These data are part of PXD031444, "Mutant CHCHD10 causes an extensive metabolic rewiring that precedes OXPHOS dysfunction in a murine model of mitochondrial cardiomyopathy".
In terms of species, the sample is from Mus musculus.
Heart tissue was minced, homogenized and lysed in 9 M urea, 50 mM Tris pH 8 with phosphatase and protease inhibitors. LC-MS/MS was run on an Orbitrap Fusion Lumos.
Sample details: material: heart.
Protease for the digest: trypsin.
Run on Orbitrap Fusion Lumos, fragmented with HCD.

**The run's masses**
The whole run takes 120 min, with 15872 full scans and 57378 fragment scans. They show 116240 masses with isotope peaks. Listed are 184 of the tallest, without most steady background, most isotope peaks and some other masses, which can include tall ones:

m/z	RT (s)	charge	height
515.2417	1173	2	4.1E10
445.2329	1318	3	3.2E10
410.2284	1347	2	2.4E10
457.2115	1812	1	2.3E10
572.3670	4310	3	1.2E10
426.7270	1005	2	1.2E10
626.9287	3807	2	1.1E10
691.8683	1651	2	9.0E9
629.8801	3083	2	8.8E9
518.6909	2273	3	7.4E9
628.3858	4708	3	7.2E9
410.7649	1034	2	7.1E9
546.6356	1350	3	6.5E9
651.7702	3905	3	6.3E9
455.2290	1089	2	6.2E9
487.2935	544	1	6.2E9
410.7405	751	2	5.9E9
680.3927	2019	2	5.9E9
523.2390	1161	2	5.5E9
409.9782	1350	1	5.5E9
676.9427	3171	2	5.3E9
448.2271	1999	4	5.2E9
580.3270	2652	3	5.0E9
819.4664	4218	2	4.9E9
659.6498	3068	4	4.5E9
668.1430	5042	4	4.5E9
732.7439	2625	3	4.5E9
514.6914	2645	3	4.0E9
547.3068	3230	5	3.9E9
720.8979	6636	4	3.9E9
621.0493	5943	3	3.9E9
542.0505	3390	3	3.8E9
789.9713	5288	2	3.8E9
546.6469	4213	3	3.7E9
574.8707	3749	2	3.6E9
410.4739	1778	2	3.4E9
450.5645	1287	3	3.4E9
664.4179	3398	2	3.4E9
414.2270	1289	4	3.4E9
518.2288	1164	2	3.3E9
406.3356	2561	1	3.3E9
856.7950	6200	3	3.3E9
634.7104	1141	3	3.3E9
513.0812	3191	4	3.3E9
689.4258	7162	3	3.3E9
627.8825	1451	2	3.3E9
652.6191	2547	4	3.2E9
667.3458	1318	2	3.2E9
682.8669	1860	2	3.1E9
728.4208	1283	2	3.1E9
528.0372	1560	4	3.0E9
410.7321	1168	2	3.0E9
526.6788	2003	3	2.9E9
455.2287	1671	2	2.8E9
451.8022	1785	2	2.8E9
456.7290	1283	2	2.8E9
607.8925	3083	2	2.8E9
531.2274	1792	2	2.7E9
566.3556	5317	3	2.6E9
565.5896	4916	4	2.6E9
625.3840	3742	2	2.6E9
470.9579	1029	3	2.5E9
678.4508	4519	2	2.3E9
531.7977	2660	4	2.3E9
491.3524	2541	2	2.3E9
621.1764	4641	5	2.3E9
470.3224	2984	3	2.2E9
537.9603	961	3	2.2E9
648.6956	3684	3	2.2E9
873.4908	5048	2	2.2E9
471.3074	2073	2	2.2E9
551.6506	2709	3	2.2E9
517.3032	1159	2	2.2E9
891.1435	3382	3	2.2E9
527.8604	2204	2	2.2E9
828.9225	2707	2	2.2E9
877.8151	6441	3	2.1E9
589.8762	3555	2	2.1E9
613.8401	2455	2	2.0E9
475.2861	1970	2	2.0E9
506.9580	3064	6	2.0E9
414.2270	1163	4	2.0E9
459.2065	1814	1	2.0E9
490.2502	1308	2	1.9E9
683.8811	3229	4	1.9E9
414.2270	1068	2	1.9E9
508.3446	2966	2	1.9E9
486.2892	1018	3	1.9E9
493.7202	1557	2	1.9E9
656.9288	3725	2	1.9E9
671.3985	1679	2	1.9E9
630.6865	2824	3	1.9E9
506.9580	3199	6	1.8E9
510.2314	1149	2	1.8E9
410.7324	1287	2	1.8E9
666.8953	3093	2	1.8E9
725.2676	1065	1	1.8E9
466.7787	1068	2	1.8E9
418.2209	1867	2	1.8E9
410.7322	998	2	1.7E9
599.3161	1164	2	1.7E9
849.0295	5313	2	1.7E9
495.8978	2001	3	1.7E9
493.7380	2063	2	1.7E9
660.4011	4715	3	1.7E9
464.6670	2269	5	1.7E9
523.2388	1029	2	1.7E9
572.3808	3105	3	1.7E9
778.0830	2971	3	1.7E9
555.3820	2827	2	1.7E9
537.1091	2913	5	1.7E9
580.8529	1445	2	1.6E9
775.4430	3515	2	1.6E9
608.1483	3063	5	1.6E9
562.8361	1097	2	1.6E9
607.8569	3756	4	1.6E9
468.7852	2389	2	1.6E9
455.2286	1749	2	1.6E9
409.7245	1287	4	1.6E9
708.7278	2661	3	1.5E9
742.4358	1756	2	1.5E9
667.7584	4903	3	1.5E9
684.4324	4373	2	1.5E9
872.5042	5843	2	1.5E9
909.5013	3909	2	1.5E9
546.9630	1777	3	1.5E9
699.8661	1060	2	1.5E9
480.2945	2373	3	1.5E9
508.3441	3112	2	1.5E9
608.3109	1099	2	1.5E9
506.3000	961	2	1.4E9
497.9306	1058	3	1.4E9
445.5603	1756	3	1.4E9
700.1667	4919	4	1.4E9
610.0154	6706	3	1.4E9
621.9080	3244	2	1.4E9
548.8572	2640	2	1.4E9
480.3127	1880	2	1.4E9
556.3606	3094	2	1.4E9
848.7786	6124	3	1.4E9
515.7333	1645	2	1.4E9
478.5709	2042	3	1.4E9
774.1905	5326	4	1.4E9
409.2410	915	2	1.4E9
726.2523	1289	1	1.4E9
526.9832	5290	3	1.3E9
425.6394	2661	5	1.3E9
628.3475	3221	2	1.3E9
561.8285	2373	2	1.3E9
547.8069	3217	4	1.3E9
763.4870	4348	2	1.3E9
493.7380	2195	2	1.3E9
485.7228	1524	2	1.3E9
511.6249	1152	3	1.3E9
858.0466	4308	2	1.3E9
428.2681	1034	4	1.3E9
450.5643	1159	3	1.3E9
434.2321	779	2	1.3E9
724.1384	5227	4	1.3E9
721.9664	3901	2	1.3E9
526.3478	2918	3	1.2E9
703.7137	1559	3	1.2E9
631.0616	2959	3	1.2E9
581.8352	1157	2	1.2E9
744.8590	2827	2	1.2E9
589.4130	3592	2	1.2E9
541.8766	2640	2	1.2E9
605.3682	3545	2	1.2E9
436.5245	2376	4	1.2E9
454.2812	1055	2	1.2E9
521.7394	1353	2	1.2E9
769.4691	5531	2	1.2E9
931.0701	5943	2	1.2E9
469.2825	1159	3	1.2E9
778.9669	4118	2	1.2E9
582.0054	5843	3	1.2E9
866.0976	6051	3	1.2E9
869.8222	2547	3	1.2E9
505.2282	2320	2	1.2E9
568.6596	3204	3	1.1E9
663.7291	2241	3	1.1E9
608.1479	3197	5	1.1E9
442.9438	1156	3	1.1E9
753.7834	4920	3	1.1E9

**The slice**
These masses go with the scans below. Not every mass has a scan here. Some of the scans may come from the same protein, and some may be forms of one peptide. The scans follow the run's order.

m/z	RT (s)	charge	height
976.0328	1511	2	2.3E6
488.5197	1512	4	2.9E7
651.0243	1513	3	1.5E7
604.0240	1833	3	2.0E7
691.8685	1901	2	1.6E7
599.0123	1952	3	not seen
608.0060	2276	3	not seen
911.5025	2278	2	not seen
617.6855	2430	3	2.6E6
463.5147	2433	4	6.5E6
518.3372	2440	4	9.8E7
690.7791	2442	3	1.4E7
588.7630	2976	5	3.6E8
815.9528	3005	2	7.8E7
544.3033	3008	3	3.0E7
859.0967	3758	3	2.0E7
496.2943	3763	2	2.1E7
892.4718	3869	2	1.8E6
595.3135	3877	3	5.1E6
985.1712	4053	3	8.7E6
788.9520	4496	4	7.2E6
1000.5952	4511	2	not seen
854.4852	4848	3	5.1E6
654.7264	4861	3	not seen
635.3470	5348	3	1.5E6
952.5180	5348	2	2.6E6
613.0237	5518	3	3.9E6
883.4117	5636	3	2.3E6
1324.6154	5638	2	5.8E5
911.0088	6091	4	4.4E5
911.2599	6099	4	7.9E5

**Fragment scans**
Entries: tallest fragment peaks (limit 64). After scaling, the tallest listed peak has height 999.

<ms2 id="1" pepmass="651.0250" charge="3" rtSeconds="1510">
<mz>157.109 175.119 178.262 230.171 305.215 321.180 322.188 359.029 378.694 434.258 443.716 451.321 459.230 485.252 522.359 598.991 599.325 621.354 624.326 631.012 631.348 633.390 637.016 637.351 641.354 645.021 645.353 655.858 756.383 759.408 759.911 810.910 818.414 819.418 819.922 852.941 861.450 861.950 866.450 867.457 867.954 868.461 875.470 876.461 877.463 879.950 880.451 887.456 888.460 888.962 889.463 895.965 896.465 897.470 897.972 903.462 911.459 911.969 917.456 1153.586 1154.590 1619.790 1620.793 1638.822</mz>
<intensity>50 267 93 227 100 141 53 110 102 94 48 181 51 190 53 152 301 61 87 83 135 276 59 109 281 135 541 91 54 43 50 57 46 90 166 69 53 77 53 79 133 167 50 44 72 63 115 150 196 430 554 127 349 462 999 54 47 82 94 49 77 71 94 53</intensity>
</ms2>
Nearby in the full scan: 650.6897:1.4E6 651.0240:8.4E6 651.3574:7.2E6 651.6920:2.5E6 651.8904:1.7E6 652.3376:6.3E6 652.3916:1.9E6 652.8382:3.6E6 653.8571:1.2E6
Top candidate: [TMTpro]-EK[TMTpro]AEEDRYFR
Conf.: 0.99
Runners-up: -
Marked peaks: [(645.353, "precursor-NH3^3"), (641.354, "y4"), (633.390, "K[TMTpro]AE internal"), (175.119, "y1"), (485.252, "y3"), (321.180, "y4^2"), (645.021, "precursor-H2O^3"), (378.694, "y5^2"), (305.215, "cleaved tag"), (434.258, "b1"), (655.858, "b6^2"), (624.326, "y4-NH3"), (756.383, "y5"), (322.188, "y2"), (759.911, "y9^2+i"), (157.109, "y1-H2O"), (759.408, "y9^2")]

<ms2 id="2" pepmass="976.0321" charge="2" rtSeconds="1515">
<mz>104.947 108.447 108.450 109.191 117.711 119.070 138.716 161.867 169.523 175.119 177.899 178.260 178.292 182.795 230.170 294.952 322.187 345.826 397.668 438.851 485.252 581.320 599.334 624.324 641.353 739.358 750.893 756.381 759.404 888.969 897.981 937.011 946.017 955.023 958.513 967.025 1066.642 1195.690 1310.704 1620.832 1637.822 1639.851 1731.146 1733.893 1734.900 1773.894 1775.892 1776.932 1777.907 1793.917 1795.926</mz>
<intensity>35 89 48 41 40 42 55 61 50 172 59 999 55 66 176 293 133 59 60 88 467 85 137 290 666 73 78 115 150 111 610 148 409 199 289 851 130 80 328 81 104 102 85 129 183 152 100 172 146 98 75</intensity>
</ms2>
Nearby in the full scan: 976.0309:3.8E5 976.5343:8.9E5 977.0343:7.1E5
Same neutral mass as scan 1, in a different charge state and at about the same time. The peaks in common include that scan's y1, y2, y3, y4, y5 and y9^2.
Top candidate: [TMTpro]-EK[TMTpro]AEEDRYFR
Conf.: 0.99
Runners-up: -
Marked peaks: [(967.025, "precursor-H2O^2"), (641.353, "y4"), (485.252, "y3"), (1310.704, "b6"), (624.324, "y4-NH3"), (175.119, "y1"), (1776.932, "b9"), (759.404, "y9^2"), (322.187, "y2"), (1066.642, "b4"), (756.381, "y5"), (888.969, "b9^2"), (1195.690, "b5"), (750.893, "y9-NH3^2"), (739.358, "y5-NH3")]

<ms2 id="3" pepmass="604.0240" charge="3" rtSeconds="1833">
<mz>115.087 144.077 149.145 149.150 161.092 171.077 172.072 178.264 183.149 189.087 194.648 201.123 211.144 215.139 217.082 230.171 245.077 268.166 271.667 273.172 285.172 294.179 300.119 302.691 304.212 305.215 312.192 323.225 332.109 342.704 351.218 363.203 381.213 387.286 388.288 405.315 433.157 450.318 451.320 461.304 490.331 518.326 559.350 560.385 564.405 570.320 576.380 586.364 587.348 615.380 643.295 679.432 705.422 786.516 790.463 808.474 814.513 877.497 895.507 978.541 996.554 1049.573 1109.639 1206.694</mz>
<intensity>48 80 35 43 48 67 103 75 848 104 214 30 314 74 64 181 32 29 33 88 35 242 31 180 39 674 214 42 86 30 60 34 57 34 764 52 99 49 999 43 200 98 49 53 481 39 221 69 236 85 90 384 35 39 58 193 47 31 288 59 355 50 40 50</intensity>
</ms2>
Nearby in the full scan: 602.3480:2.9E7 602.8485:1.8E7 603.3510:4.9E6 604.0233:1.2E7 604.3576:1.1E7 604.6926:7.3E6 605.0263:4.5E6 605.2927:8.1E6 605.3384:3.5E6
Top candidate: NGK[TMTpro]PITSEDIK[TMTpro]
Conf.: 0.99
Runners-up: -
Marked peaks: [(451.320, "y1"), (183.149, "PI-CO internal"), (305.215, "cleaved tag"), (564.405, "y2"), (679.432, "y3"), (996.554, "y6"), (211.144, "PI internal"), (895.507, "y5"), (294.179, "b3-NH3^2"), (587.348, "b3-NH3"), (576.380, "a3"), (312.192, "PIT internal"), (490.331, "GK[TMTpro] internal"), (808.474, "y4"), (302.691, "b3^2"), (189.087, "TS internal"), (172.072, "b2"), (433.157, "TSED internal"), (643.295, "PITSED internal"), (332.109, "SED internal"), (144.077, "a2"), (215.139, "IT internal"), (586.364, "b3-H2O"), (171.077, "TS-H2O internal"), (217.082, "SE internal"), (351.218, "b4^2"), (978.541, "y6-H2O"), (790.463, "y4-H2O"), (1206.694, "y8"), (161.092, "TS-CO internal"), (814.513, "b5"), (1109.639, "y7"), (786.516, "a5"), (245.077, "ED internal"), (877.497, "y5-H2O"), (342.704, "b4-NH3^2")]

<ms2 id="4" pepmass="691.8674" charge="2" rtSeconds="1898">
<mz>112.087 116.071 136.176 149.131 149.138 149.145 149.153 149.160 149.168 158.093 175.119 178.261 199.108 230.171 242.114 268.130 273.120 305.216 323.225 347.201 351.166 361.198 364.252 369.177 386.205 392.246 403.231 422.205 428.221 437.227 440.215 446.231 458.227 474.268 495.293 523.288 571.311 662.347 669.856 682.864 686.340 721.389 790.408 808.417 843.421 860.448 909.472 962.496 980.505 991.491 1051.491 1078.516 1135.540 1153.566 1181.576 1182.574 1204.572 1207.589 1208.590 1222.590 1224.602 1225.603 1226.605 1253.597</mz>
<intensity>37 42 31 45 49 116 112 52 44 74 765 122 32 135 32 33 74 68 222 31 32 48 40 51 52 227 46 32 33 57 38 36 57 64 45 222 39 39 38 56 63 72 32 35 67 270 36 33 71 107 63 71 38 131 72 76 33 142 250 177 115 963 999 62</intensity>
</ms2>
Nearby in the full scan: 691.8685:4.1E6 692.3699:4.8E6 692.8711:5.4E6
Top candidate: [TMTpro]-SMPTSTALDR
Conf.: 0.99
Runners-up: -
Marked peaks: [(175.119, "y1"), (860.448, "y8"), (392.246, "b1"), (523.288, "b2"), (991.491, "y9"), (273.120, "y2-NH3"), (158.093, "y1-NH3"), (721.389, "b4"), (980.505, "b7"), (305.216, "cleaved tag"), (843.421, "y8-NH3"), (474.268, "y4"), (458.227, "PTSTA internal"), (682.864, "precursor-H2O^2"), (386.205, "y3-NH3"), (403.231, "y3"), (495.293, "a2"), (364.252, "a1"), (662.347, "y6"), (571.311, "PTSTAL internal"), (112.087, "Imm-R-NH3"), (909.472, "b6"), (808.417, "b5"), (962.496, "b7-H2O"), (790.408, "b5-H2O")]

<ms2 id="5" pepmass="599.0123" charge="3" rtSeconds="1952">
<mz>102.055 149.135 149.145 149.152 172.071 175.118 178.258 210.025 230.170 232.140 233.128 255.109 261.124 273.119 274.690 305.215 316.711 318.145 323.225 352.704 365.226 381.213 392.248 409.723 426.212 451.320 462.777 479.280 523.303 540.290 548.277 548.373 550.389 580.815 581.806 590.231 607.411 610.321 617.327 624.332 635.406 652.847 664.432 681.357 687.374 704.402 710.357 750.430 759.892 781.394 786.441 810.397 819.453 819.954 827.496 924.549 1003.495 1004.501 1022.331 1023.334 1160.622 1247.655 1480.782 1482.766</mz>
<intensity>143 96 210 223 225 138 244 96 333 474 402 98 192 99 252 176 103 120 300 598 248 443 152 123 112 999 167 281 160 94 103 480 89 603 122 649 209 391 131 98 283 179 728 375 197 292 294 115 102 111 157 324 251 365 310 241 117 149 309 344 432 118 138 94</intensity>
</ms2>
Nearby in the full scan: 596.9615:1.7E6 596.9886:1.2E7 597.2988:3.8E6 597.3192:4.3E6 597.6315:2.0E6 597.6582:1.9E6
Top candidate: [TMTpro]-RAGDVLEDSPK[TMTpro]
Conf.: 0.99
Runners-up: -
Marked peaks: [(451.320, "y1"), (580.815, "b8^2"), (352.704, "b4^2"), (548.373, "y2"), (1160.622, "b8"), (704.402, "b4"), (635.406, "y3"), (274.690, "y2^2"), (687.374, "b4-NH3"), (305.215, "cleaved tag"), (523.303, "b7^2"), (786.441, "b5-NH3"), (102.055, "Imm-E"), (1247.655, "b9"), (750.430, "y4"), (624.332, "b9^2")]

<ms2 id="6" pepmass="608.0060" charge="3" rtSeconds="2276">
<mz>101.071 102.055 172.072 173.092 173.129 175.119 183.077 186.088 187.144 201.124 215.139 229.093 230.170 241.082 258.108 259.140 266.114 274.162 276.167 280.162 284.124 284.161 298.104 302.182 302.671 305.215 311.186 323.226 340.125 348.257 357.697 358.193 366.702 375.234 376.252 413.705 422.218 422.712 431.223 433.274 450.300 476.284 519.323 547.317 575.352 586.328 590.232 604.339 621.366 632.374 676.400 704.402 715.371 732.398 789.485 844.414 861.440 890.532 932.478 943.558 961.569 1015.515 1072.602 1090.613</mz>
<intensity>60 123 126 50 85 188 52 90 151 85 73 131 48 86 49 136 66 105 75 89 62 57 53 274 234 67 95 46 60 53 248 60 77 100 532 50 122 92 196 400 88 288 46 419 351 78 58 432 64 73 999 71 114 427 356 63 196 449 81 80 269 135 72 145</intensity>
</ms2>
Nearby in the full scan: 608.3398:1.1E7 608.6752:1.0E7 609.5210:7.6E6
Top candidate: [TMTpro]-AGNGQEATITVTVTR
Conf.: 0.99
Runners-up: -
Marked peaks: [(676.400, "y6"), (376.252, "b1"), (890.532, "y8"), (604.339, "b4"), (732.398, "b5"), (547.317, "b3"), (433.274, "b2"), (789.485, "y7"), (575.352, "y5"), (476.284, "y4"), (961.569, "y9"), (861.440, "b6"), (175.119, "y1"), (187.144, "TI-CO internal"), (1090.613, "y10"), (259.140, "y2-NH3"), (1015.515, "b8-H2O"), (229.093, "GNG internal"), (172.072, "GN internal"), (102.055, "Imm-E"), (715.371, "b5-NH3"), (375.234, "y3"), (186.088, "GQ internal"), (173.129, "TV-CO internal"), (201.124, "TV internal"), (932.478, "b7"), (943.558, "y9-H2O"), (586.328, "b4-H2O"), (276.167, "y2"), (215.139, "TI internal"), (1072.602, "y10-H2O"), (704.402, "a5"), (305.215, "cleaved tag"), (844.414, "b6-NH3"), (101.071, "Imm-Q"), (348.257, "a1"), (173.092, "AT internal"), (258.108, "QE internal"), (519.323, "a3")]

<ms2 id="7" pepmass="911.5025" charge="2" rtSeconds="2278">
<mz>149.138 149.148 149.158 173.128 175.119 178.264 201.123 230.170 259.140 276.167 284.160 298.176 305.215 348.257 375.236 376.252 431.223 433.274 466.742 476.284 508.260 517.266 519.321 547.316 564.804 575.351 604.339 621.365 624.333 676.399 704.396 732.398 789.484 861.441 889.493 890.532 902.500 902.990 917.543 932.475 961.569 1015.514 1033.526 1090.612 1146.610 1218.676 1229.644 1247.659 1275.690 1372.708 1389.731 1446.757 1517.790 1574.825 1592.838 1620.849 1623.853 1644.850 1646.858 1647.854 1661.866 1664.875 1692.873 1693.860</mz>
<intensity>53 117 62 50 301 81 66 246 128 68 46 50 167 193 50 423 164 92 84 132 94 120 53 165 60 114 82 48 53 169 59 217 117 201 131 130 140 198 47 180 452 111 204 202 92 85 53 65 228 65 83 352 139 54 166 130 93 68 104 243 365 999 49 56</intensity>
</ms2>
Same neutral mass as scan 6, in a different charge state and at about the same time. Shared peaks include scan 6's y3, y4, y5, y6, y7, y8, y9 and y10.
Top candidate: [TMTpro]-AGNGQEATITVTVTR
Conf.: 0.99
Runners-up: -
Marked peaks: [(961.569, "y9"), (376.252, "b1"), (1446.757, "y14"), (175.119, "y1"), (1275.690, "y12"), (732.398, "b5"), (1033.526, "b8"), (1090.612, "y10"), (861.441, "b6"), (902.990, "precursor-NH3^2"), (348.257, "a1"), (932.475, "b7"), (676.399, "y6"), (305.215, "cleaved tag"), (547.316, "b3"), (902.500, "precursor-H2O^2"), (476.284, "y4"), (890.532, "y8"), (259.140, "y2-NH3"), (789.484, "y7"), (575.351, "y5"), (1015.514, "b8-H2O"), (1146.610, "b9"), (433.274, "b2"), (1218.676, "y11"), (1389.731, "y13"), (604.339, "b4"), (276.167, "y2"), (201.123, "TV internal"), (1372.708, "y13-NH3"), (1247.659, "b10"), (519.321, "a3"), (1229.644, "b10-H2O"), (173.128, "TV-CO internal"), (375.236, "y3")]

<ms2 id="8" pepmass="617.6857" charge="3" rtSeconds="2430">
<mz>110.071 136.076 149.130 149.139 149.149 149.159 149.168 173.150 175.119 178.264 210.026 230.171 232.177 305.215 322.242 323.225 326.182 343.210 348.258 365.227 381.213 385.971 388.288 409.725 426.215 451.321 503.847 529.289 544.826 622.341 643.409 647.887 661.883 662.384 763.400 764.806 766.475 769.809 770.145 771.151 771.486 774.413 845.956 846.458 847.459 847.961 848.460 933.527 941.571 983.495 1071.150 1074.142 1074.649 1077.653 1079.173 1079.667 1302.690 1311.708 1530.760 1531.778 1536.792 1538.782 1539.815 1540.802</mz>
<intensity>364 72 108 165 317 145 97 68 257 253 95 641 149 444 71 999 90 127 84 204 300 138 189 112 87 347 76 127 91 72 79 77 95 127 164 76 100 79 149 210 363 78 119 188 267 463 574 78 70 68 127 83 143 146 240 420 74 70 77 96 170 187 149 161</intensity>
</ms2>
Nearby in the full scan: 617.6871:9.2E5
Top candidate: [TMTpro]-MK[TMTpro]GYPHWPAR
Conf.: 0.90
Runners-up: -
Marked peaks: [(305.215, "cleaved tag"), (110.071, "Imm-H"), (175.119, "y1"), (763.400, "y6"), (662.384, "b6^2+i"), (529.289, "y4"), (343.210, "y3"), (661.883, "b6^2"), (544.826, "b4^2"), (326.182, "y3-NH3"), (136.076, "Imm-Y"), (983.495, "y8")]

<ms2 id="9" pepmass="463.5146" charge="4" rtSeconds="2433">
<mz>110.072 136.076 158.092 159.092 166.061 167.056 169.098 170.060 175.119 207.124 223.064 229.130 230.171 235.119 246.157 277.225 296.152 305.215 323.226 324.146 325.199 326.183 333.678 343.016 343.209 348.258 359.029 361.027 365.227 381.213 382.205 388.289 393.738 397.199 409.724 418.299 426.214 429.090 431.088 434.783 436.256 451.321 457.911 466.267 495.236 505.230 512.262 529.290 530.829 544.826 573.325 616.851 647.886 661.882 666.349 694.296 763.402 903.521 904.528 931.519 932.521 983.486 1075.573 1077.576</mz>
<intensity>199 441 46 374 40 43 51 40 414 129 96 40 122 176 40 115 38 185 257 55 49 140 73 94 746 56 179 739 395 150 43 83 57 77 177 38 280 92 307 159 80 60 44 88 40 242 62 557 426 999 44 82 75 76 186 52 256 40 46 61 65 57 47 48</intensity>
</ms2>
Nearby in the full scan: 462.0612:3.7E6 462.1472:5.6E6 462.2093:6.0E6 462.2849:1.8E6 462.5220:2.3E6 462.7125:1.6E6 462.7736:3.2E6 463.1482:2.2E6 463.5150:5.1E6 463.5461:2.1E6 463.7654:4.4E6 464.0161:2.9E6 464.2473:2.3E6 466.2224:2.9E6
The same neutral mass as scan 8, in a different charge state and at about the same time. Recurring here: that scan's b4^2, b6^2, y1, y3, y4, y6 and y8.
Top candidate: [TMTpro]-MK[TMTpro]GYPHWPAR
Conf.: 0.99
Runners-up: -
Marked peaks: [(544.826, "b4^2"), (343.209, "y3"), (529.290, "y4"), (136.076, "Imm-Y"), (175.119, "y1"), (159.092, "Imm-W"), (763.402, "y6"), (110.072, "Imm-H"), (666.349, "y5"), (305.215, "cleaved tag"), (235.119, "PH internal"), (434.783, "b2^2"), (326.183, "y3-NH3"), (207.124, "PH-CO internal"), (436.256, "b1"), (661.882, "b6^2"), (333.678, "y5^2"), (512.262, "y4-NH3"), (983.486, "y8"), (324.146, "HW internal"), (169.098, "PA internal"), (325.199, "y3-H2O"), (158.092, "y1-NH3"), (382.205, "y6^2"), (246.157, "y2"), (229.130, "y2-NH3"), (296.152, "HW-CO internal")]

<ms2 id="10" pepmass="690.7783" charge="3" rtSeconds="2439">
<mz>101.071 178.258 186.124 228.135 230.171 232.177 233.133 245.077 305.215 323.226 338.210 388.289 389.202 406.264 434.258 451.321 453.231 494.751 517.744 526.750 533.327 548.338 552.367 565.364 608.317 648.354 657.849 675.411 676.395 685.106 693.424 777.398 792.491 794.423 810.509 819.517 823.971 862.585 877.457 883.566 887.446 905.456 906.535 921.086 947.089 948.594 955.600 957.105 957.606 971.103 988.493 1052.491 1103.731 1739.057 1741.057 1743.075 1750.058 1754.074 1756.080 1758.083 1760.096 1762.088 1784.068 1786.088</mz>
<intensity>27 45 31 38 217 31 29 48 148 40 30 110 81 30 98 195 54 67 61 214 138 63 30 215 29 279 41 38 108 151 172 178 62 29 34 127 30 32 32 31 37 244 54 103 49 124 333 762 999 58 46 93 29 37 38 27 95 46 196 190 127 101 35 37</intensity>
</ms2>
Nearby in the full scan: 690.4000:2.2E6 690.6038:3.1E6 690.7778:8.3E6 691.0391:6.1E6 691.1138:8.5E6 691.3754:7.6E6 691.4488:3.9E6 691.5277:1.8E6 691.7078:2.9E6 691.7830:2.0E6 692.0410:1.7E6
Top candidate: [TMTpro]-TK[TMTpro]EQLAALRK[TMTpro]
Conf.: 0.90
Runners-up: -
Marked peaks: [(451.321, "y1"), (685.106, "precursor-NH3^3"), (305.215, "cleaved tag"), (548.338, "b4^2"), (810.509, "b9^2"), (862.585, "y5"), (552.367, "y7^2"), (406.264, "b1"), (1103.731, "y7"), (101.071, "Imm-Q")]
Apparently also in the isolation window: [TMTpro]-EVDEQM[Oxidation]LNVQNK[TMTpro] (3+, m/z 691.04): b2 533.327, y2 565.364, b3 648.354, y3 693.424, b4 777.398, y4 792.491, b5 905.456, y5 906.535, b6 1052.491

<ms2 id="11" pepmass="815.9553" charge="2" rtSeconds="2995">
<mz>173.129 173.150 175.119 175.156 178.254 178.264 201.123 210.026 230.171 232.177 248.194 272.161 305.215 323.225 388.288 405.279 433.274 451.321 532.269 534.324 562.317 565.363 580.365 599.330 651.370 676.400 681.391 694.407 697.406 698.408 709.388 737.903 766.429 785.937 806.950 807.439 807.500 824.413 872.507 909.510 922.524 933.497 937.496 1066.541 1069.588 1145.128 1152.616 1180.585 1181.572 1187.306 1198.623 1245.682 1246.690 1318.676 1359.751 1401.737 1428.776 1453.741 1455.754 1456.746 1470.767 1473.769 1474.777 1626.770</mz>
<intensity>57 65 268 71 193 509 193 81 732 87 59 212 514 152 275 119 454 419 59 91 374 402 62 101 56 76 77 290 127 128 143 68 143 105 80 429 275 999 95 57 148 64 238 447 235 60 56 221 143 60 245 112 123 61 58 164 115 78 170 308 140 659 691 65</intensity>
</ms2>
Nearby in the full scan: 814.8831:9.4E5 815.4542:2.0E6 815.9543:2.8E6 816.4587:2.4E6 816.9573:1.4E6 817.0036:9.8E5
Top candidate: [TMTpro]-QEFDLENK[TMTpro]
Conf.: 0.99
Runners-up: -
Marked peaks: [(824.413, "b4"), (305.215, "cleaved tag"), (433.274, "b1"), (1066.541, "b6"), (807.439, "precursor-NH3^2"), (451.321, "y1"), (565.363, "y2"), (562.317, "b2"), (694.407, "y3"), (1198.623, "y7"), (937.496, "b5"), (1069.588, "y6"), (1180.585, "b7"), (922.524, "y5"), (709.388, "b3"), (405.279, "a1"), (534.324, "a2"), (806.950, "precursor-H2O^2"), (681.391, "a3"), (676.400, "y3-H2O")]

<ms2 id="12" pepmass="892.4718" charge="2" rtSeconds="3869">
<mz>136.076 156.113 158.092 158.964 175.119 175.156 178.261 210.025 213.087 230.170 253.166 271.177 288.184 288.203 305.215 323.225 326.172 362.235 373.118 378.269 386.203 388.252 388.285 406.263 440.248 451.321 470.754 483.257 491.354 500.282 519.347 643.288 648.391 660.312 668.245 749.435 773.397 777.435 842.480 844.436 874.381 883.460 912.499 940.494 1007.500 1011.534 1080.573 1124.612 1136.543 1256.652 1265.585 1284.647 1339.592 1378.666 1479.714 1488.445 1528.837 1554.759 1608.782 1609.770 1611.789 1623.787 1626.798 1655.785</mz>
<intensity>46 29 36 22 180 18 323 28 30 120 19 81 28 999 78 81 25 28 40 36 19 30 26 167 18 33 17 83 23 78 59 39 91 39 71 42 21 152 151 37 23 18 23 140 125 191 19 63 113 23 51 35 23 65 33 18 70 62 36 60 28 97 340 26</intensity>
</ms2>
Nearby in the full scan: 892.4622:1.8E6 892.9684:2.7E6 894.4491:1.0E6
Top candidate: [TMTpro]-TIEEYAIC[Carbamidomethyl]PDLR
Conf.: 0.90
Runners-up: -
Marked peaks: [(288.203, "y2"), (1011.534, "b6"), (175.119, "y1"), (406.263, "b1"), (777.435, "b4"), (940.494, "b5"), (1007.500, "y8"), (1136.543, "y9"), (648.391, "b3"), (483.257, "y4-NH3"), (271.177, "y2-NH3"), (500.282, "y4"), (305.215, "cleaved tag"), (1378.666, "y11"), (1124.612, "b7"), (519.347, "b2"), (1265.585, "y10"), (136.076, "Imm-Y"), (749.435, "a4"), (373.118, "C[Carbamidomethyl]PD internal"), (660.312, "y5"), (643.288, "y5-NH3"), (844.436, "y7"), (158.092, "y1-NH3"), (378.269, "a1"), (1284.647, "b8"), (213.087, "PD internal"), (326.172, "PDL internal"), (912.499, "a5"), (491.354, "a2"), (1256.652, "a8"), (773.397, "y6"), (386.203, "y3-NH3"), (883.460, "precursor-H2O^2")]

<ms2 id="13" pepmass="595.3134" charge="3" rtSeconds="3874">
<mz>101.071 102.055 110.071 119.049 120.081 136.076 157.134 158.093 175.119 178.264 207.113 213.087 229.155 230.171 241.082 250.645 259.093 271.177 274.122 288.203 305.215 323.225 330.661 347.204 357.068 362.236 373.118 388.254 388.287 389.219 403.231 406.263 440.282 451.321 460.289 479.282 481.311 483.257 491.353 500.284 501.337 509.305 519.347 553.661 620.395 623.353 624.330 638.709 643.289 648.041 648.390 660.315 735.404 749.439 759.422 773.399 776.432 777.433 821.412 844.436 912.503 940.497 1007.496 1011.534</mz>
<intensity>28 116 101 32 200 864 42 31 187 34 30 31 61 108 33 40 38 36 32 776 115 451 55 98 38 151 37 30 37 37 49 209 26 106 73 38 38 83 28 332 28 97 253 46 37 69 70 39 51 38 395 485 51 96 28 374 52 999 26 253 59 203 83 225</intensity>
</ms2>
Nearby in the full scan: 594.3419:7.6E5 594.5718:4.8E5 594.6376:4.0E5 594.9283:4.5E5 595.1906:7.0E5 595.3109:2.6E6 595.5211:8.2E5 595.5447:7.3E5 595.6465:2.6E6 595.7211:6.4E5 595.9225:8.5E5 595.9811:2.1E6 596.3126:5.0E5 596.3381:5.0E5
Same neutral mass as scan 12, at another charge and at about the same time. Shared peaks include scan 12's b6, y1, y2, y4, y5, y6, y7 and y8.
Top candidate: [TMTpro]-TIEEYAIC[Carbamidomethyl]PDLR
Conf.: 0.99
Runners-up: -
Marked peaks: [(777.433, "b4"), (136.076, "Imm-Y"), (288.203, "y2"), (660.315, "y5"), (648.390, "b3"), (773.399, "y6"), (500.284, "y4"), (519.347, "b2"), (844.436, "y7"), (1011.534, "b6"), (406.263, "b1"), (940.497, "b5"), (175.119, "y1"), (102.055, "Imm-E"), (305.215, "cleaved tag"), (749.439, "a4"), (483.257, "y4-NH3"), (1007.496, "y8"), (912.503, "a5"), (330.661, "y5^2"), (643.289, "y5-NH3"), (403.231, "y3"), (250.645, "y4^2"), (259.093, "EE internal"), (620.395, "a3"), (373.118, "C[Carbamidomethyl]PD internal"), (271.177, "y2-NH3"), (241.082, "EE-H2O internal"), (274.122, "IC[Carbamidomethyl] internal"), (158.093, "y1-NH3"), (213.087, "PD internal"), (501.337, "b2-H2O"), (491.353, "a2"), (759.422, "b4-H2O")]

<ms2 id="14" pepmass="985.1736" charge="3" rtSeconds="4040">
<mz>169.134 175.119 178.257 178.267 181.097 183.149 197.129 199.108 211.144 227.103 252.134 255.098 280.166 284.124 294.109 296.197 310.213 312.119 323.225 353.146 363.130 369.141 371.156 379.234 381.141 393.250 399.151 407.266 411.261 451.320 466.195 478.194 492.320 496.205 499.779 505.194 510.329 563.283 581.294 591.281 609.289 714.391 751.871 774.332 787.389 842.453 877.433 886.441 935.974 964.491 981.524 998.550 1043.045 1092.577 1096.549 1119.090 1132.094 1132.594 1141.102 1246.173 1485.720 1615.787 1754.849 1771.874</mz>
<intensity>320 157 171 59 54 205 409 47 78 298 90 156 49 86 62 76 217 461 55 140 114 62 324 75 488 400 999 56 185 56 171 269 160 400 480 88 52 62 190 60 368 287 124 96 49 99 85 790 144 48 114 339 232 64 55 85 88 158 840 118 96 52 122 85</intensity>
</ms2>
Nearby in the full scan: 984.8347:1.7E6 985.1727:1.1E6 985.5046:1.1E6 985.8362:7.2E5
Top candidate: [Acetyl]-M[Oxidation]EGSPIPVLTVPTAPYEDQRPTGGGGLR
Conf.: 0.90
Runners-up: -
Marked peaks: [(399.151, "b4-CH4SO"), (1141.102, "y22^2"), (886.441, "y17^2"), (499.779, "y10^2"), (312.119, "b3-CH4SO"), (496.205, "b5-CH4SO"), (609.289, "b6-CH4SO"), (998.550, "y10"), (371.156, "EGSP internal"), (714.391, "y8"), (1043.045, "y20^2"), (310.213, "IPV internal"), (411.261, "PVLT internal"), (1132.594, "y22-NH3^2"), (175.119, "y1"), (255.098, "b2-CH4SO"), (935.974, "y18^2"), (751.871, "y14^2"), (1754.849, "y17-NH3"), (1246.173, "y24^2"), (981.524, "y10-NH3"), (1485.720, "y14-NH3"), (505.194, "PYED internal"), (1132.094, "y22-H2O^2"), (877.433, "y17-H2O^2"), (1771.874, "y17"), (1092.577, "y21^2"), (407.266, "PIPV internal"), (1096.549, "y11-NH3"), (510.329, "PVLTV internal"), (787.389, "y15^2"), (964.491, "b9-H2O")]

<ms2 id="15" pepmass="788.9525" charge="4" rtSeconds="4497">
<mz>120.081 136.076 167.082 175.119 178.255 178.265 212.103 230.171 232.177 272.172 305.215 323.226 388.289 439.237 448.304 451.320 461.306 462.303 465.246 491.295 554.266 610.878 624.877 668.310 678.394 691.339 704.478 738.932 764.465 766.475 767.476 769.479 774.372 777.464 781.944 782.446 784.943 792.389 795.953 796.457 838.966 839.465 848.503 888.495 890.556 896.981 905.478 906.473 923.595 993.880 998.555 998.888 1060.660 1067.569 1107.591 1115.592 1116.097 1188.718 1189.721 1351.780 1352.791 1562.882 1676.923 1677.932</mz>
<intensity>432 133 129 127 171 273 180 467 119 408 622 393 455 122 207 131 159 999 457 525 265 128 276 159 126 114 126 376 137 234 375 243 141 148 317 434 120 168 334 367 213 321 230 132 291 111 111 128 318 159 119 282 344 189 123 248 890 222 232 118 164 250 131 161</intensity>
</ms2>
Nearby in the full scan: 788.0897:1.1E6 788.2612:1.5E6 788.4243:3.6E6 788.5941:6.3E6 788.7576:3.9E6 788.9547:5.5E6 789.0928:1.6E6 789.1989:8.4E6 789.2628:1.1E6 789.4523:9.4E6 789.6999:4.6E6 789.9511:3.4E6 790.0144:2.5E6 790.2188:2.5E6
Top candidate: [TMTpro]-WK[TMTpro]PPMIDNPNYQGIWK[TMTpro]PR
Conf.: 0.90
Runners-up: -
Marked peaks: [(462.303, "b2^2"), (305.215, "cleaved tag"), (491.295, "b1"), (782.446, "y10^2+i"), (272.172, "y2"), (738.932, "b7^2"), (796.457, "b8^2+i"), (1060.660, "y6"), (795.953, "b8^2"), (839.465, "y11^2+i"), (923.595, "b2"), (781.944, "y10^2"), (890.556, "y4"), (624.877, "b5^2"), (554.266, "PPMID internal"), (1562.882, "y10"), (1115.592, "y16^2"), (1189.721, "y7+i"), (1188.718, "y7"), (838.966, "y11^2"), (1352.791, "y8+i"), (1677.932, "y11+i"), (668.310, "PPMIDN internal"), (136.076, "Imm-Y"), (1676.923, "y11"), (175.119, "y1"), (704.478, "y3"), (439.237, "PPMI internal"), (1351.780, "y8")]

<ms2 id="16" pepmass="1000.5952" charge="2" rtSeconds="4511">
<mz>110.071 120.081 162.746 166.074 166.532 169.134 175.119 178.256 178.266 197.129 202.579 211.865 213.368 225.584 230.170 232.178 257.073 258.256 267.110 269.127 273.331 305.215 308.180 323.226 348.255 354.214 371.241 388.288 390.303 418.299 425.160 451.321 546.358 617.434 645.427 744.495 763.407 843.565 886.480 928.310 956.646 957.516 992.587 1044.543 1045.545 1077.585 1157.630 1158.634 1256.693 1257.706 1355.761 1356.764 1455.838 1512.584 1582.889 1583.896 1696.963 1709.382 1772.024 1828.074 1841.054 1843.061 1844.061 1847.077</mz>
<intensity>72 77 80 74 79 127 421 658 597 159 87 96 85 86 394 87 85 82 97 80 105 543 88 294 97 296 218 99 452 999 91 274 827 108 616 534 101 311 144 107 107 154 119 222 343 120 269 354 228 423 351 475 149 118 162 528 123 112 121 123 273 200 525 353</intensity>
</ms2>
Top candidate: [TMTpro]-IQVVVLSASGANSVPVR
Conf.: 0.99
Runners-up: -
Marked peaks: [(418.299, "b1"), (546.358, "b2"), (645.427, "b3"), (305.215, "cleaved tag"), (744.495, "b4"), (1356.764, "y14+i"), (390.303, "a1"), (175.119, "y1"), (1158.634, "y12+i"), (1355.761, "y14"), (843.565, "b5"), (354.214, "y3-NH3"), (1157.630, "y12"), (1256.693, "y13"), (1044.543, "y11"), (371.241, "y3"), (1582.889, "y16"), (197.129, "VP internal"), (957.516, "y10"), (886.480, "y9"), (169.134, "VP-CO internal"), (617.434, "a3"), (956.646, "b6")]

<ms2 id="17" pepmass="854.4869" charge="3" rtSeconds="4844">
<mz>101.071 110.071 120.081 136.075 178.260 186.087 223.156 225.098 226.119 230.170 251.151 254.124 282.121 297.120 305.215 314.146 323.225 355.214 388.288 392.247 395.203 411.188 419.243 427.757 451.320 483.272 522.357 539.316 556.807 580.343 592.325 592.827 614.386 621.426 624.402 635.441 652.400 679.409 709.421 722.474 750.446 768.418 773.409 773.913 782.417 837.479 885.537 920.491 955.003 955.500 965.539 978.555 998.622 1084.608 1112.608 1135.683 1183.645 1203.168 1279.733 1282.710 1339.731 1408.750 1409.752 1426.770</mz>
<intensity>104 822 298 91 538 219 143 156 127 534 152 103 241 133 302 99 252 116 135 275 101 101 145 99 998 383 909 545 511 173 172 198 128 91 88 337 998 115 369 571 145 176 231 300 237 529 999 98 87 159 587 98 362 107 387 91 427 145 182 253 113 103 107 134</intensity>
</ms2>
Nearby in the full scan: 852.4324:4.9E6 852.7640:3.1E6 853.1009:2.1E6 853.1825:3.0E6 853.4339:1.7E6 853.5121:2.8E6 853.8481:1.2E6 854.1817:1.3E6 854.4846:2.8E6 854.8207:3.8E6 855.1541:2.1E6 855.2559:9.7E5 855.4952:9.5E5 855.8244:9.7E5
Top candidate: [TMTpro]-SFIGQQFAVGSHIYSIAK[TMTpro]
Conf.: 0.99
Runners-up: -
Marked peaks: [(885.537, "y5"), (652.400, "b3"), (451.320, "y1"), (522.357, "y2"), (110.071, "Imm-H"), (965.539, "b6"), (722.474, "y4"), (539.316, "b2"), (837.479, "b5"), (1183.645, "b8"), (1112.608, "b7"), (709.421, "b4"), (998.622, "y6"), (635.441, "y3"), (305.215, "cleaved tag"), (773.913, "b12-H2O^2+i"), (120.081, "Imm-F"), (392.247, "b1"), (1282.710, "b9"), (282.121, "GSH internal"), (782.417, "b12^2"), (773.409, "b12-H2O^2"), (186.087, "GQ internal"), (1279.733, "y9"), (955.500, "b15-NH3^2"), (225.098, "SH internal"), (251.151, "HI internal"), (223.156, "HI-CO internal"), (1426.770, "b11"), (1339.731, "b10"), (1409.752, "b11-NH3"), (1084.608, "a7"), (101.071, "Imm-Q"), (1408.750, "b11-H2O"), (395.203, "GSHI internal"), (314.146, "GQQ internal"), (920.491, "b14^2"), (1135.683, "y7"), (136.075, "Imm-Y"), (624.402, "a3"), (955.003, "b15-H2O^2")]

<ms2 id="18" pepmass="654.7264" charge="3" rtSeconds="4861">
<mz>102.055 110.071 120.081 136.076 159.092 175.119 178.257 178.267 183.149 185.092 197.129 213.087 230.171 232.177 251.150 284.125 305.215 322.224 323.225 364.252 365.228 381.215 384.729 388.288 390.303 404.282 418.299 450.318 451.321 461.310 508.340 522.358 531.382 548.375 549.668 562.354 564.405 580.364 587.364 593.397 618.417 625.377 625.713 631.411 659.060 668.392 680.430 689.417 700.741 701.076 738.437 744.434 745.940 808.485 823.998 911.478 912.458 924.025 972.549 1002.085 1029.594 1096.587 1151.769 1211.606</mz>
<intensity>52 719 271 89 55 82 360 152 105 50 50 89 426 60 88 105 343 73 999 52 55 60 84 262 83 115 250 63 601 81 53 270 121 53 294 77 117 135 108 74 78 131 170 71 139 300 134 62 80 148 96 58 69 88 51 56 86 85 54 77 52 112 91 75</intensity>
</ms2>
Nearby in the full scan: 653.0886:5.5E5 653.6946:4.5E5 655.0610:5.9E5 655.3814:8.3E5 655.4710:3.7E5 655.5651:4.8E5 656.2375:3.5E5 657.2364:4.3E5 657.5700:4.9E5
Top candidate: unassigned

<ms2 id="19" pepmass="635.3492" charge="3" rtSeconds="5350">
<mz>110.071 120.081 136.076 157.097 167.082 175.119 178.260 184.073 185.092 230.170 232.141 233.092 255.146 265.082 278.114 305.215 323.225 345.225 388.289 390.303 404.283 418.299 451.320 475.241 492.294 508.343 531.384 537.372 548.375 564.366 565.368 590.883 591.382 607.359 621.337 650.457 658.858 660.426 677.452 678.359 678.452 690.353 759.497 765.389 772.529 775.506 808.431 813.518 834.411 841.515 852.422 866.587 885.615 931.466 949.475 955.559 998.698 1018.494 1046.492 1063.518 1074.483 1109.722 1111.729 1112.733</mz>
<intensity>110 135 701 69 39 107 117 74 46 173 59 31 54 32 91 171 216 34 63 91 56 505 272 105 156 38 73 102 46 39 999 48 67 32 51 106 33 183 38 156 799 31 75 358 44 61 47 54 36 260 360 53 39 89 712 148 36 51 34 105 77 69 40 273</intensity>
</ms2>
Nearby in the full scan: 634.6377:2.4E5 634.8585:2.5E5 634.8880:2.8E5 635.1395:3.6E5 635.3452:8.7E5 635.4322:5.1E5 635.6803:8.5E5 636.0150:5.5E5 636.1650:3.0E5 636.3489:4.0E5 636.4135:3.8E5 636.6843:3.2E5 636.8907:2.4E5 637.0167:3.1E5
Top candidate: [TMTpro]-LFIYNPSSGEFLGR
Conf.: 0.99
Runners-up: -
Marked peaks: [(565.368, "b2"), (678.452, "b3"), (949.475, "y9"), (136.076, "Imm-Y"), (418.299, "b1"), (852.422, "y8"), (765.389, "y7"), (841.515, "b4"), (305.215, "cleaved tag"), (678.359, "y6"), (492.294, "y4"), (955.559, "b5"), (120.081, "Imm-F"), (175.119, "y1"), (650.457, "a3"), (1063.518, "y10"), (475.241, "y9^2"), (537.372, "a2"), (278.114, "YN internal"), (390.303, "a1"), (931.466, "y9-H2O"), (157.097, "PS-CO internal"), (232.141, "y2"), (813.518, "a4"), (621.337, "y5"), (185.092, "PS internal"), (167.082, "PS-H2O internal"), (834.411, "y8-H2O"), (1046.492, "y10-NH3"), (345.225, "y3")]

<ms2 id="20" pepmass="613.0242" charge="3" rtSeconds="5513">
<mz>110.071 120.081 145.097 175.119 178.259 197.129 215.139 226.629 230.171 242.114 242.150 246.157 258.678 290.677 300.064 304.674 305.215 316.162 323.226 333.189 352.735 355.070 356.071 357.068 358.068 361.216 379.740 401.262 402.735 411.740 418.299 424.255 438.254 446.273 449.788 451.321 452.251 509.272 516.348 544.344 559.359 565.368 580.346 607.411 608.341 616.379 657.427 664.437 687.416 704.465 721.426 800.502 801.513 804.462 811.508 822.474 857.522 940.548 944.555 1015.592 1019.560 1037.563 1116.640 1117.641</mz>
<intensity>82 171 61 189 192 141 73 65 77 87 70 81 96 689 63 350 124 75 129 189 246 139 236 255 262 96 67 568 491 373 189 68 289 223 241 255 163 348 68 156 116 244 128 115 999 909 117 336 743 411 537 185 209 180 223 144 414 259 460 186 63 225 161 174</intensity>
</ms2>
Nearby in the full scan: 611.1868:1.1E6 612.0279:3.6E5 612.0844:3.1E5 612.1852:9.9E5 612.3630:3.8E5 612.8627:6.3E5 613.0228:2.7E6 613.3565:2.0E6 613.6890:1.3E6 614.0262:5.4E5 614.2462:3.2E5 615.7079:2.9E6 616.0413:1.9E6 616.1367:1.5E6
Top candidate: [TMTpro]-M[Oxidation]GVITASGLAGLLSAR
Conf.: 0.99
Runners-up: -
Marked peaks: [(608.341, "b3"), (616.379, "y6"), (687.416, "y7"), (721.426, "b4"), (944.555, "y10"), (857.522, "y9"), (509.272, "b2"), (1037.563, "b8"), (446.273, "y4"), (333.189, "y3"), (175.119, "y1"), (1015.592, "y11"), (800.502, "y8"), (804.462, "b5-H2O"), (1117.641, "y12+i"), (452.251, "b1"), (1116.640, "y12"), (544.344, "b3-CH4SO"), (822.474, "b5"), (197.129, "IT-H2O internal"), (580.346, "a3"), (305.215, "cleaved tag"), (657.427, "b4-CH4SO"), (559.359, "y5"), (246.157, "y2"), (316.162, "y3-NH3"), (215.139, "IT internal"), (242.150, "GLA internal"), (424.255, "a1"), (1019.560, "b8-H2O")]
Apparently also in the isolation window: [TMTpro]-IFVFEPPPGVK[TMTpro] (3+, m/z 613.38): y1 451.321, b2 565.368, y3 607.411, b3 664.437, y4 704.465, y5 801.513, b4 811.508, b5 940.548

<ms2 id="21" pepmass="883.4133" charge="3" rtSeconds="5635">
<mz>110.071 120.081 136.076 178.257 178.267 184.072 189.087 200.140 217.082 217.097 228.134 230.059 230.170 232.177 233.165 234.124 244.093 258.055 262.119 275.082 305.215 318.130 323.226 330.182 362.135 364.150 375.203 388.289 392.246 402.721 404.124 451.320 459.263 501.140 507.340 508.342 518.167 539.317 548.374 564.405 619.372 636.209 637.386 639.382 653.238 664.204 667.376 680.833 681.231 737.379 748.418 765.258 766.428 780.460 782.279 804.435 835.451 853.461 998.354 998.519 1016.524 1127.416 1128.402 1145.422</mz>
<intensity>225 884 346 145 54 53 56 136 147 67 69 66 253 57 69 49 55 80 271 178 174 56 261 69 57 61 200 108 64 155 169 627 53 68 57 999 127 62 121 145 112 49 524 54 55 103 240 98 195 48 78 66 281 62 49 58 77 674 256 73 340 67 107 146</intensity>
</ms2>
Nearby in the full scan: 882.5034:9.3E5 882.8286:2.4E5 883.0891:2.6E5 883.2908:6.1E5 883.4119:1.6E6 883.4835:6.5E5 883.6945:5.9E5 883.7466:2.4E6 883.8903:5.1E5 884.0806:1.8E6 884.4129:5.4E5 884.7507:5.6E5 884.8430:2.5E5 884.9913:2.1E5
Top candidate: C[Carbamidomethyl]NENYTTDFIFNLYSEEGK[TMTpro]
Conf.: 0.99
Runners-up: -
Marked peaks: [(508.342, "y2"), (120.081, "Imm-F"), (853.461, "y5"), (451.320, "y1"), (637.386, "y3"), (136.076, "Imm-Y"), (1016.524, "y6"), (766.428, "y4"), (262.119, "FN internal"), (998.354, "b8"), (375.203, "y4-NH3^2"), (681.231, "b5"), (275.082, "b2"), (305.215, "cleaved tag"), (404.124, "b3"), (217.082, "TD internal"), (1145.422, "b9"), (200.140, "NL-CO internal"), (518.167, "b4"), (619.372, "y3-H2O"), (1128.402, "b9-NH3"), (664.204, "b5-NH3"), (258.055, "b2-NH3"), (748.418, "y4-H2O"), (835.451, "y5-H2O"), (998.519, "y6-H2O"), (228.134, "NL internal"), (501.140, "b4-NH3"), (1127.416, "b9-H2O"), (765.258, "b6-NH3"), (364.150, "TDF internal"), (318.130, "TTD internal"), (189.087, "TD-CO internal"), (653.238, "a5"), (244.093, "NE internal"), (234.124, "FN-CO internal"), (782.279, "b6")]

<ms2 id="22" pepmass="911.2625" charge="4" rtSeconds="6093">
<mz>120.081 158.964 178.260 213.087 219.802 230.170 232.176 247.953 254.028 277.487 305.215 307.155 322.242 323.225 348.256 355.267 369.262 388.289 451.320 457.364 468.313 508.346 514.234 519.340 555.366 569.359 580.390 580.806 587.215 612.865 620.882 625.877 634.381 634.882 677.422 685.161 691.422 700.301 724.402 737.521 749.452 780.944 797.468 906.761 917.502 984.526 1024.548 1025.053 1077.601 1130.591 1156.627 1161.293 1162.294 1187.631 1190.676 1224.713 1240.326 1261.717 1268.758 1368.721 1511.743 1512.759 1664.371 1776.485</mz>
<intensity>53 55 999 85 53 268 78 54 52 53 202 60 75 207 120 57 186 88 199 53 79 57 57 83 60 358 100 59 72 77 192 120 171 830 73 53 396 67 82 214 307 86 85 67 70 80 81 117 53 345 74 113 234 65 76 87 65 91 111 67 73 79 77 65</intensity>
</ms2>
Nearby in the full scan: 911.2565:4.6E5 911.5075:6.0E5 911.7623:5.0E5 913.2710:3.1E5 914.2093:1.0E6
Top candidate: [TMTpro]-K[TMTpro]PTTTMIPDVDC[Carbamidomethyl]LLWAIGRDPNSK[TMTpro] isolated at M+1
Conf.: 0.99
Runners-up: -
Marked peaks: [(634.882, "b6^2"), (691.422, "b7^2"), (569.359, "b5^2"), (1130.591, "y17^2"), (749.452, "y4"), (737.521, "b1"), (305.215, "cleaved tag"), (451.320, "y1"), (369.262, "b1^2"), (634.381, "y3-H2O"), (625.877, "b6-H2O^2"), (1025.053, "y15^2+i"), (1268.758, "b6"), (1261.717, "y9"), (780.944, "y11^2"), (213.087, "PD internal"), (797.468, "b9^2"), (724.402, "y10^2"), (1024.548, "y15^2"), (984.526, "b12^2"), (468.313, "b3^2"), (1190.676, "y8"), (587.215, "PDVDC[Carbamidomethyl] internal"), (917.502, "y13^2"), (700.301, "PDVDC[Carbamidomethyl]L internal"), (1077.601, "y7")]

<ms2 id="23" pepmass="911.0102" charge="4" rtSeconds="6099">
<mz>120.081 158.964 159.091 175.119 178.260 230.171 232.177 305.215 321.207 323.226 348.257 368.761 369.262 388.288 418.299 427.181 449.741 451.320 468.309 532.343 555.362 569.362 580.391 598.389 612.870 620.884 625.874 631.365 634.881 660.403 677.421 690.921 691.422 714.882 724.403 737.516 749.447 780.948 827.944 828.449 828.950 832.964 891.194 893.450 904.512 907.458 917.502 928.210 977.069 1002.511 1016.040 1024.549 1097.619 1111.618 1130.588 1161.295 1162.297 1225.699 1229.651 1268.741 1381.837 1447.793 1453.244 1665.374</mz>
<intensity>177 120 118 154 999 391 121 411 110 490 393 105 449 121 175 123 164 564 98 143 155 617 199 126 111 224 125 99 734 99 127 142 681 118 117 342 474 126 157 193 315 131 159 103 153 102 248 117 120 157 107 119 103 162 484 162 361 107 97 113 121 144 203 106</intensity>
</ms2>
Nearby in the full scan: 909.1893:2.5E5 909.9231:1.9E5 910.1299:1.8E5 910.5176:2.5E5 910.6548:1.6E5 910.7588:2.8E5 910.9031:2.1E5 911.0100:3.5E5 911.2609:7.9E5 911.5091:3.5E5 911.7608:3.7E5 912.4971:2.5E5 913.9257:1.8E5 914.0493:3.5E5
Top candidate: [TMTpro]-K[TMTpro]PTTTMIPDVDC[Carbamidomethyl]LLWAIGRDPNSK[TMTpro]
Conf.: 0.99
Runners-up: -
Marked peaks: [(634.881, "b6^2"), (691.422, "b7^2"), (569.362, "b5^2"), (451.320, "y1"), (1130.588, "y17^2"), (749.447, "y4"), (369.262, "b1^2"), (305.215, "cleaved tag"), (737.516, "b1"), (917.502, "y13^2"), (904.512, "b11^2"), (1447.793, "y10"), (780.948, "y11^2"), (625.874, "b6-H2O^2"), (427.181, "PDVD internal"), (1381.837, "b7"), (1024.549, "y15^2"), (159.091, "Imm-W"), (724.403, "y10^2"), (1016.040, "y15-NH3^2"), (1097.619, "b14^2"), (631.365, "y9^2"), (468.309, "b3^2")]

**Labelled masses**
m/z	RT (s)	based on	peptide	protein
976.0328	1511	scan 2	[TMTpro]-EK[TMTpro]AEEDRYFR	Atp5if1
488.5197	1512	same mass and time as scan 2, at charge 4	[TMTpro]-EK[TMTpro]AEEDRYFR	Atp5if1
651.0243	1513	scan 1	[TMTpro]-EK[TMTpro]AEEDRYFR	Atp5if1
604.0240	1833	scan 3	NGK[TMTpro]PITSEDIK[TMTpro]	Pfkm
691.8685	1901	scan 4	[TMTpro]-SMPTSTALDR	Pgm5
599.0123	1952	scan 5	[TMTpro]-RAGDVLEDSPK[TMTpro]	Hdgf
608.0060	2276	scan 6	[TMTpro]-AGNGQEATITVTVTR	Hspg2
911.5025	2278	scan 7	[TMTpro]-AGNGQEATITVTVTR	Hspg2
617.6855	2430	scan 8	[TMTpro]-MK[TMTpro]GYPHWPAR	Hdgf (or a close relative)
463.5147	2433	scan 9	[TMTpro]-MK[TMTpro]GYPHWPAR	Hdgf (or a close relative)
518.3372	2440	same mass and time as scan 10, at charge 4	[TMTpro]-TK[TMTpro]EQLAALRK[TMTpro]	Atp5if1
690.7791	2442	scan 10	[TMTpro]-TK[TMTpro]EQLAALRK[TMTpro]	Atp5if1
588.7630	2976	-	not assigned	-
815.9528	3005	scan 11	[TMTpro]-QEFDLENK[TMTpro]	Pgm5
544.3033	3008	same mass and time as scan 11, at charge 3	[TMTpro]-QEFDLENK[TMTpro]	Pgm5
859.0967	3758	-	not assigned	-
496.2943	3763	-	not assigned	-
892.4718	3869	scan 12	[TMTpro]-TIEEYAIC[Carbamidomethyl]PDLR	Pgm5
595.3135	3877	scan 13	[TMTpro]-TIEEYAIC[Carbamidomethyl]PDLR	Pgm5
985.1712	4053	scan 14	[Acetyl]-M[Oxidation]EGSPIPVLTVPTAPYEDQRPTGGGGLR	Pgm5
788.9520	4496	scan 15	[TMTpro]-WK[TMTpro]PPMIDNPNYQGIWK[TMTpro]PR	Canx
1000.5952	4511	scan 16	[TMTpro]-IQVVVLSASGANSVPVR	Hspg2
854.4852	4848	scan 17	[TMTpro]-SFIGQQFAVGSHIYSIAK[TMTpro]	Pgm5
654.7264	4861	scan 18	not assigned	-
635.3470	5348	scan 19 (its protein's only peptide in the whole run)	[TMTpro]-LFIYNPSSGEFLGR	Atp1b3 (rests on one peptide)
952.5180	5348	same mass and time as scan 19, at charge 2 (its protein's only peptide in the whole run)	[TMTpro]-LFIYNPSSGEFLGR	Atp1b3 (rests on one peptide)
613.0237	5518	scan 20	[TMTpro]-M[Oxidation]GVITASGLAGLLSAR	Apool
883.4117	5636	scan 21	C[Carbamidomethyl]NENYTTDFIFNLYSEEGK[TMTpro]	Pfkm
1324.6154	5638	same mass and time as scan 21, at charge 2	C[Carbamidomethyl]NENYTTDFIFNLYSEEGK[TMTpro]	Pfkm
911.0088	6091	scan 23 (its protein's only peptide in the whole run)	[TMTpro]-K[TMTpro]PTTTMIPDVDC[Carbamidomethyl]LLWAIGRDPNSK[TMTpro]	Gsr (rests on one peptide)
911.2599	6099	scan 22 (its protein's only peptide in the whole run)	[TMTpro]-K[TMTpro]PTTTMIPDVDC[Carbamidomethyl]LLWAIGRDPNSK[TMTpro] isolated at M+1	Gsr (rests on one peptide)

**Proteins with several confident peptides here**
- Scans 1, 2 and 10: 2 peptides of ATPase inhibitor, mitochondrial (Atp5if1, O35143). These scans cover residues 51-60 and 63-72 of its 106 residues.
- Scans 3 and 21: 2 peptides of ATP-dependent 6-phosphofructokinase, muscle type (Pfkm, P47857). These scans cover residues 270-280 and 631-649 of its 780 residues.
- Scans 4, 11, 12, 13, 14 and 17: 5 peptides of Phosphoglucomutase-like protein 5 (Pgm5, Q8BZF8). These scans cover residues 1-28, 158-169, 178-185, 339-348 and 458-475 of its 567 residues.
- Scans 5, 8 and 9: 2 peptides of Hepatoma-derived growth factor (Hdgf, P51859). These scans cover residues 20-29 and 157-167 of its 237 residues. 1 of the peptides could also come from a close relative.
- Scans 6, 7 and 16: 2 peptides of Basement membrane-specific heparan sulfate proteoglycan core protein (Hspg2, E9PZ16). These scans cover residues 2037-2053 and 2313-2327 of its 4383 residues.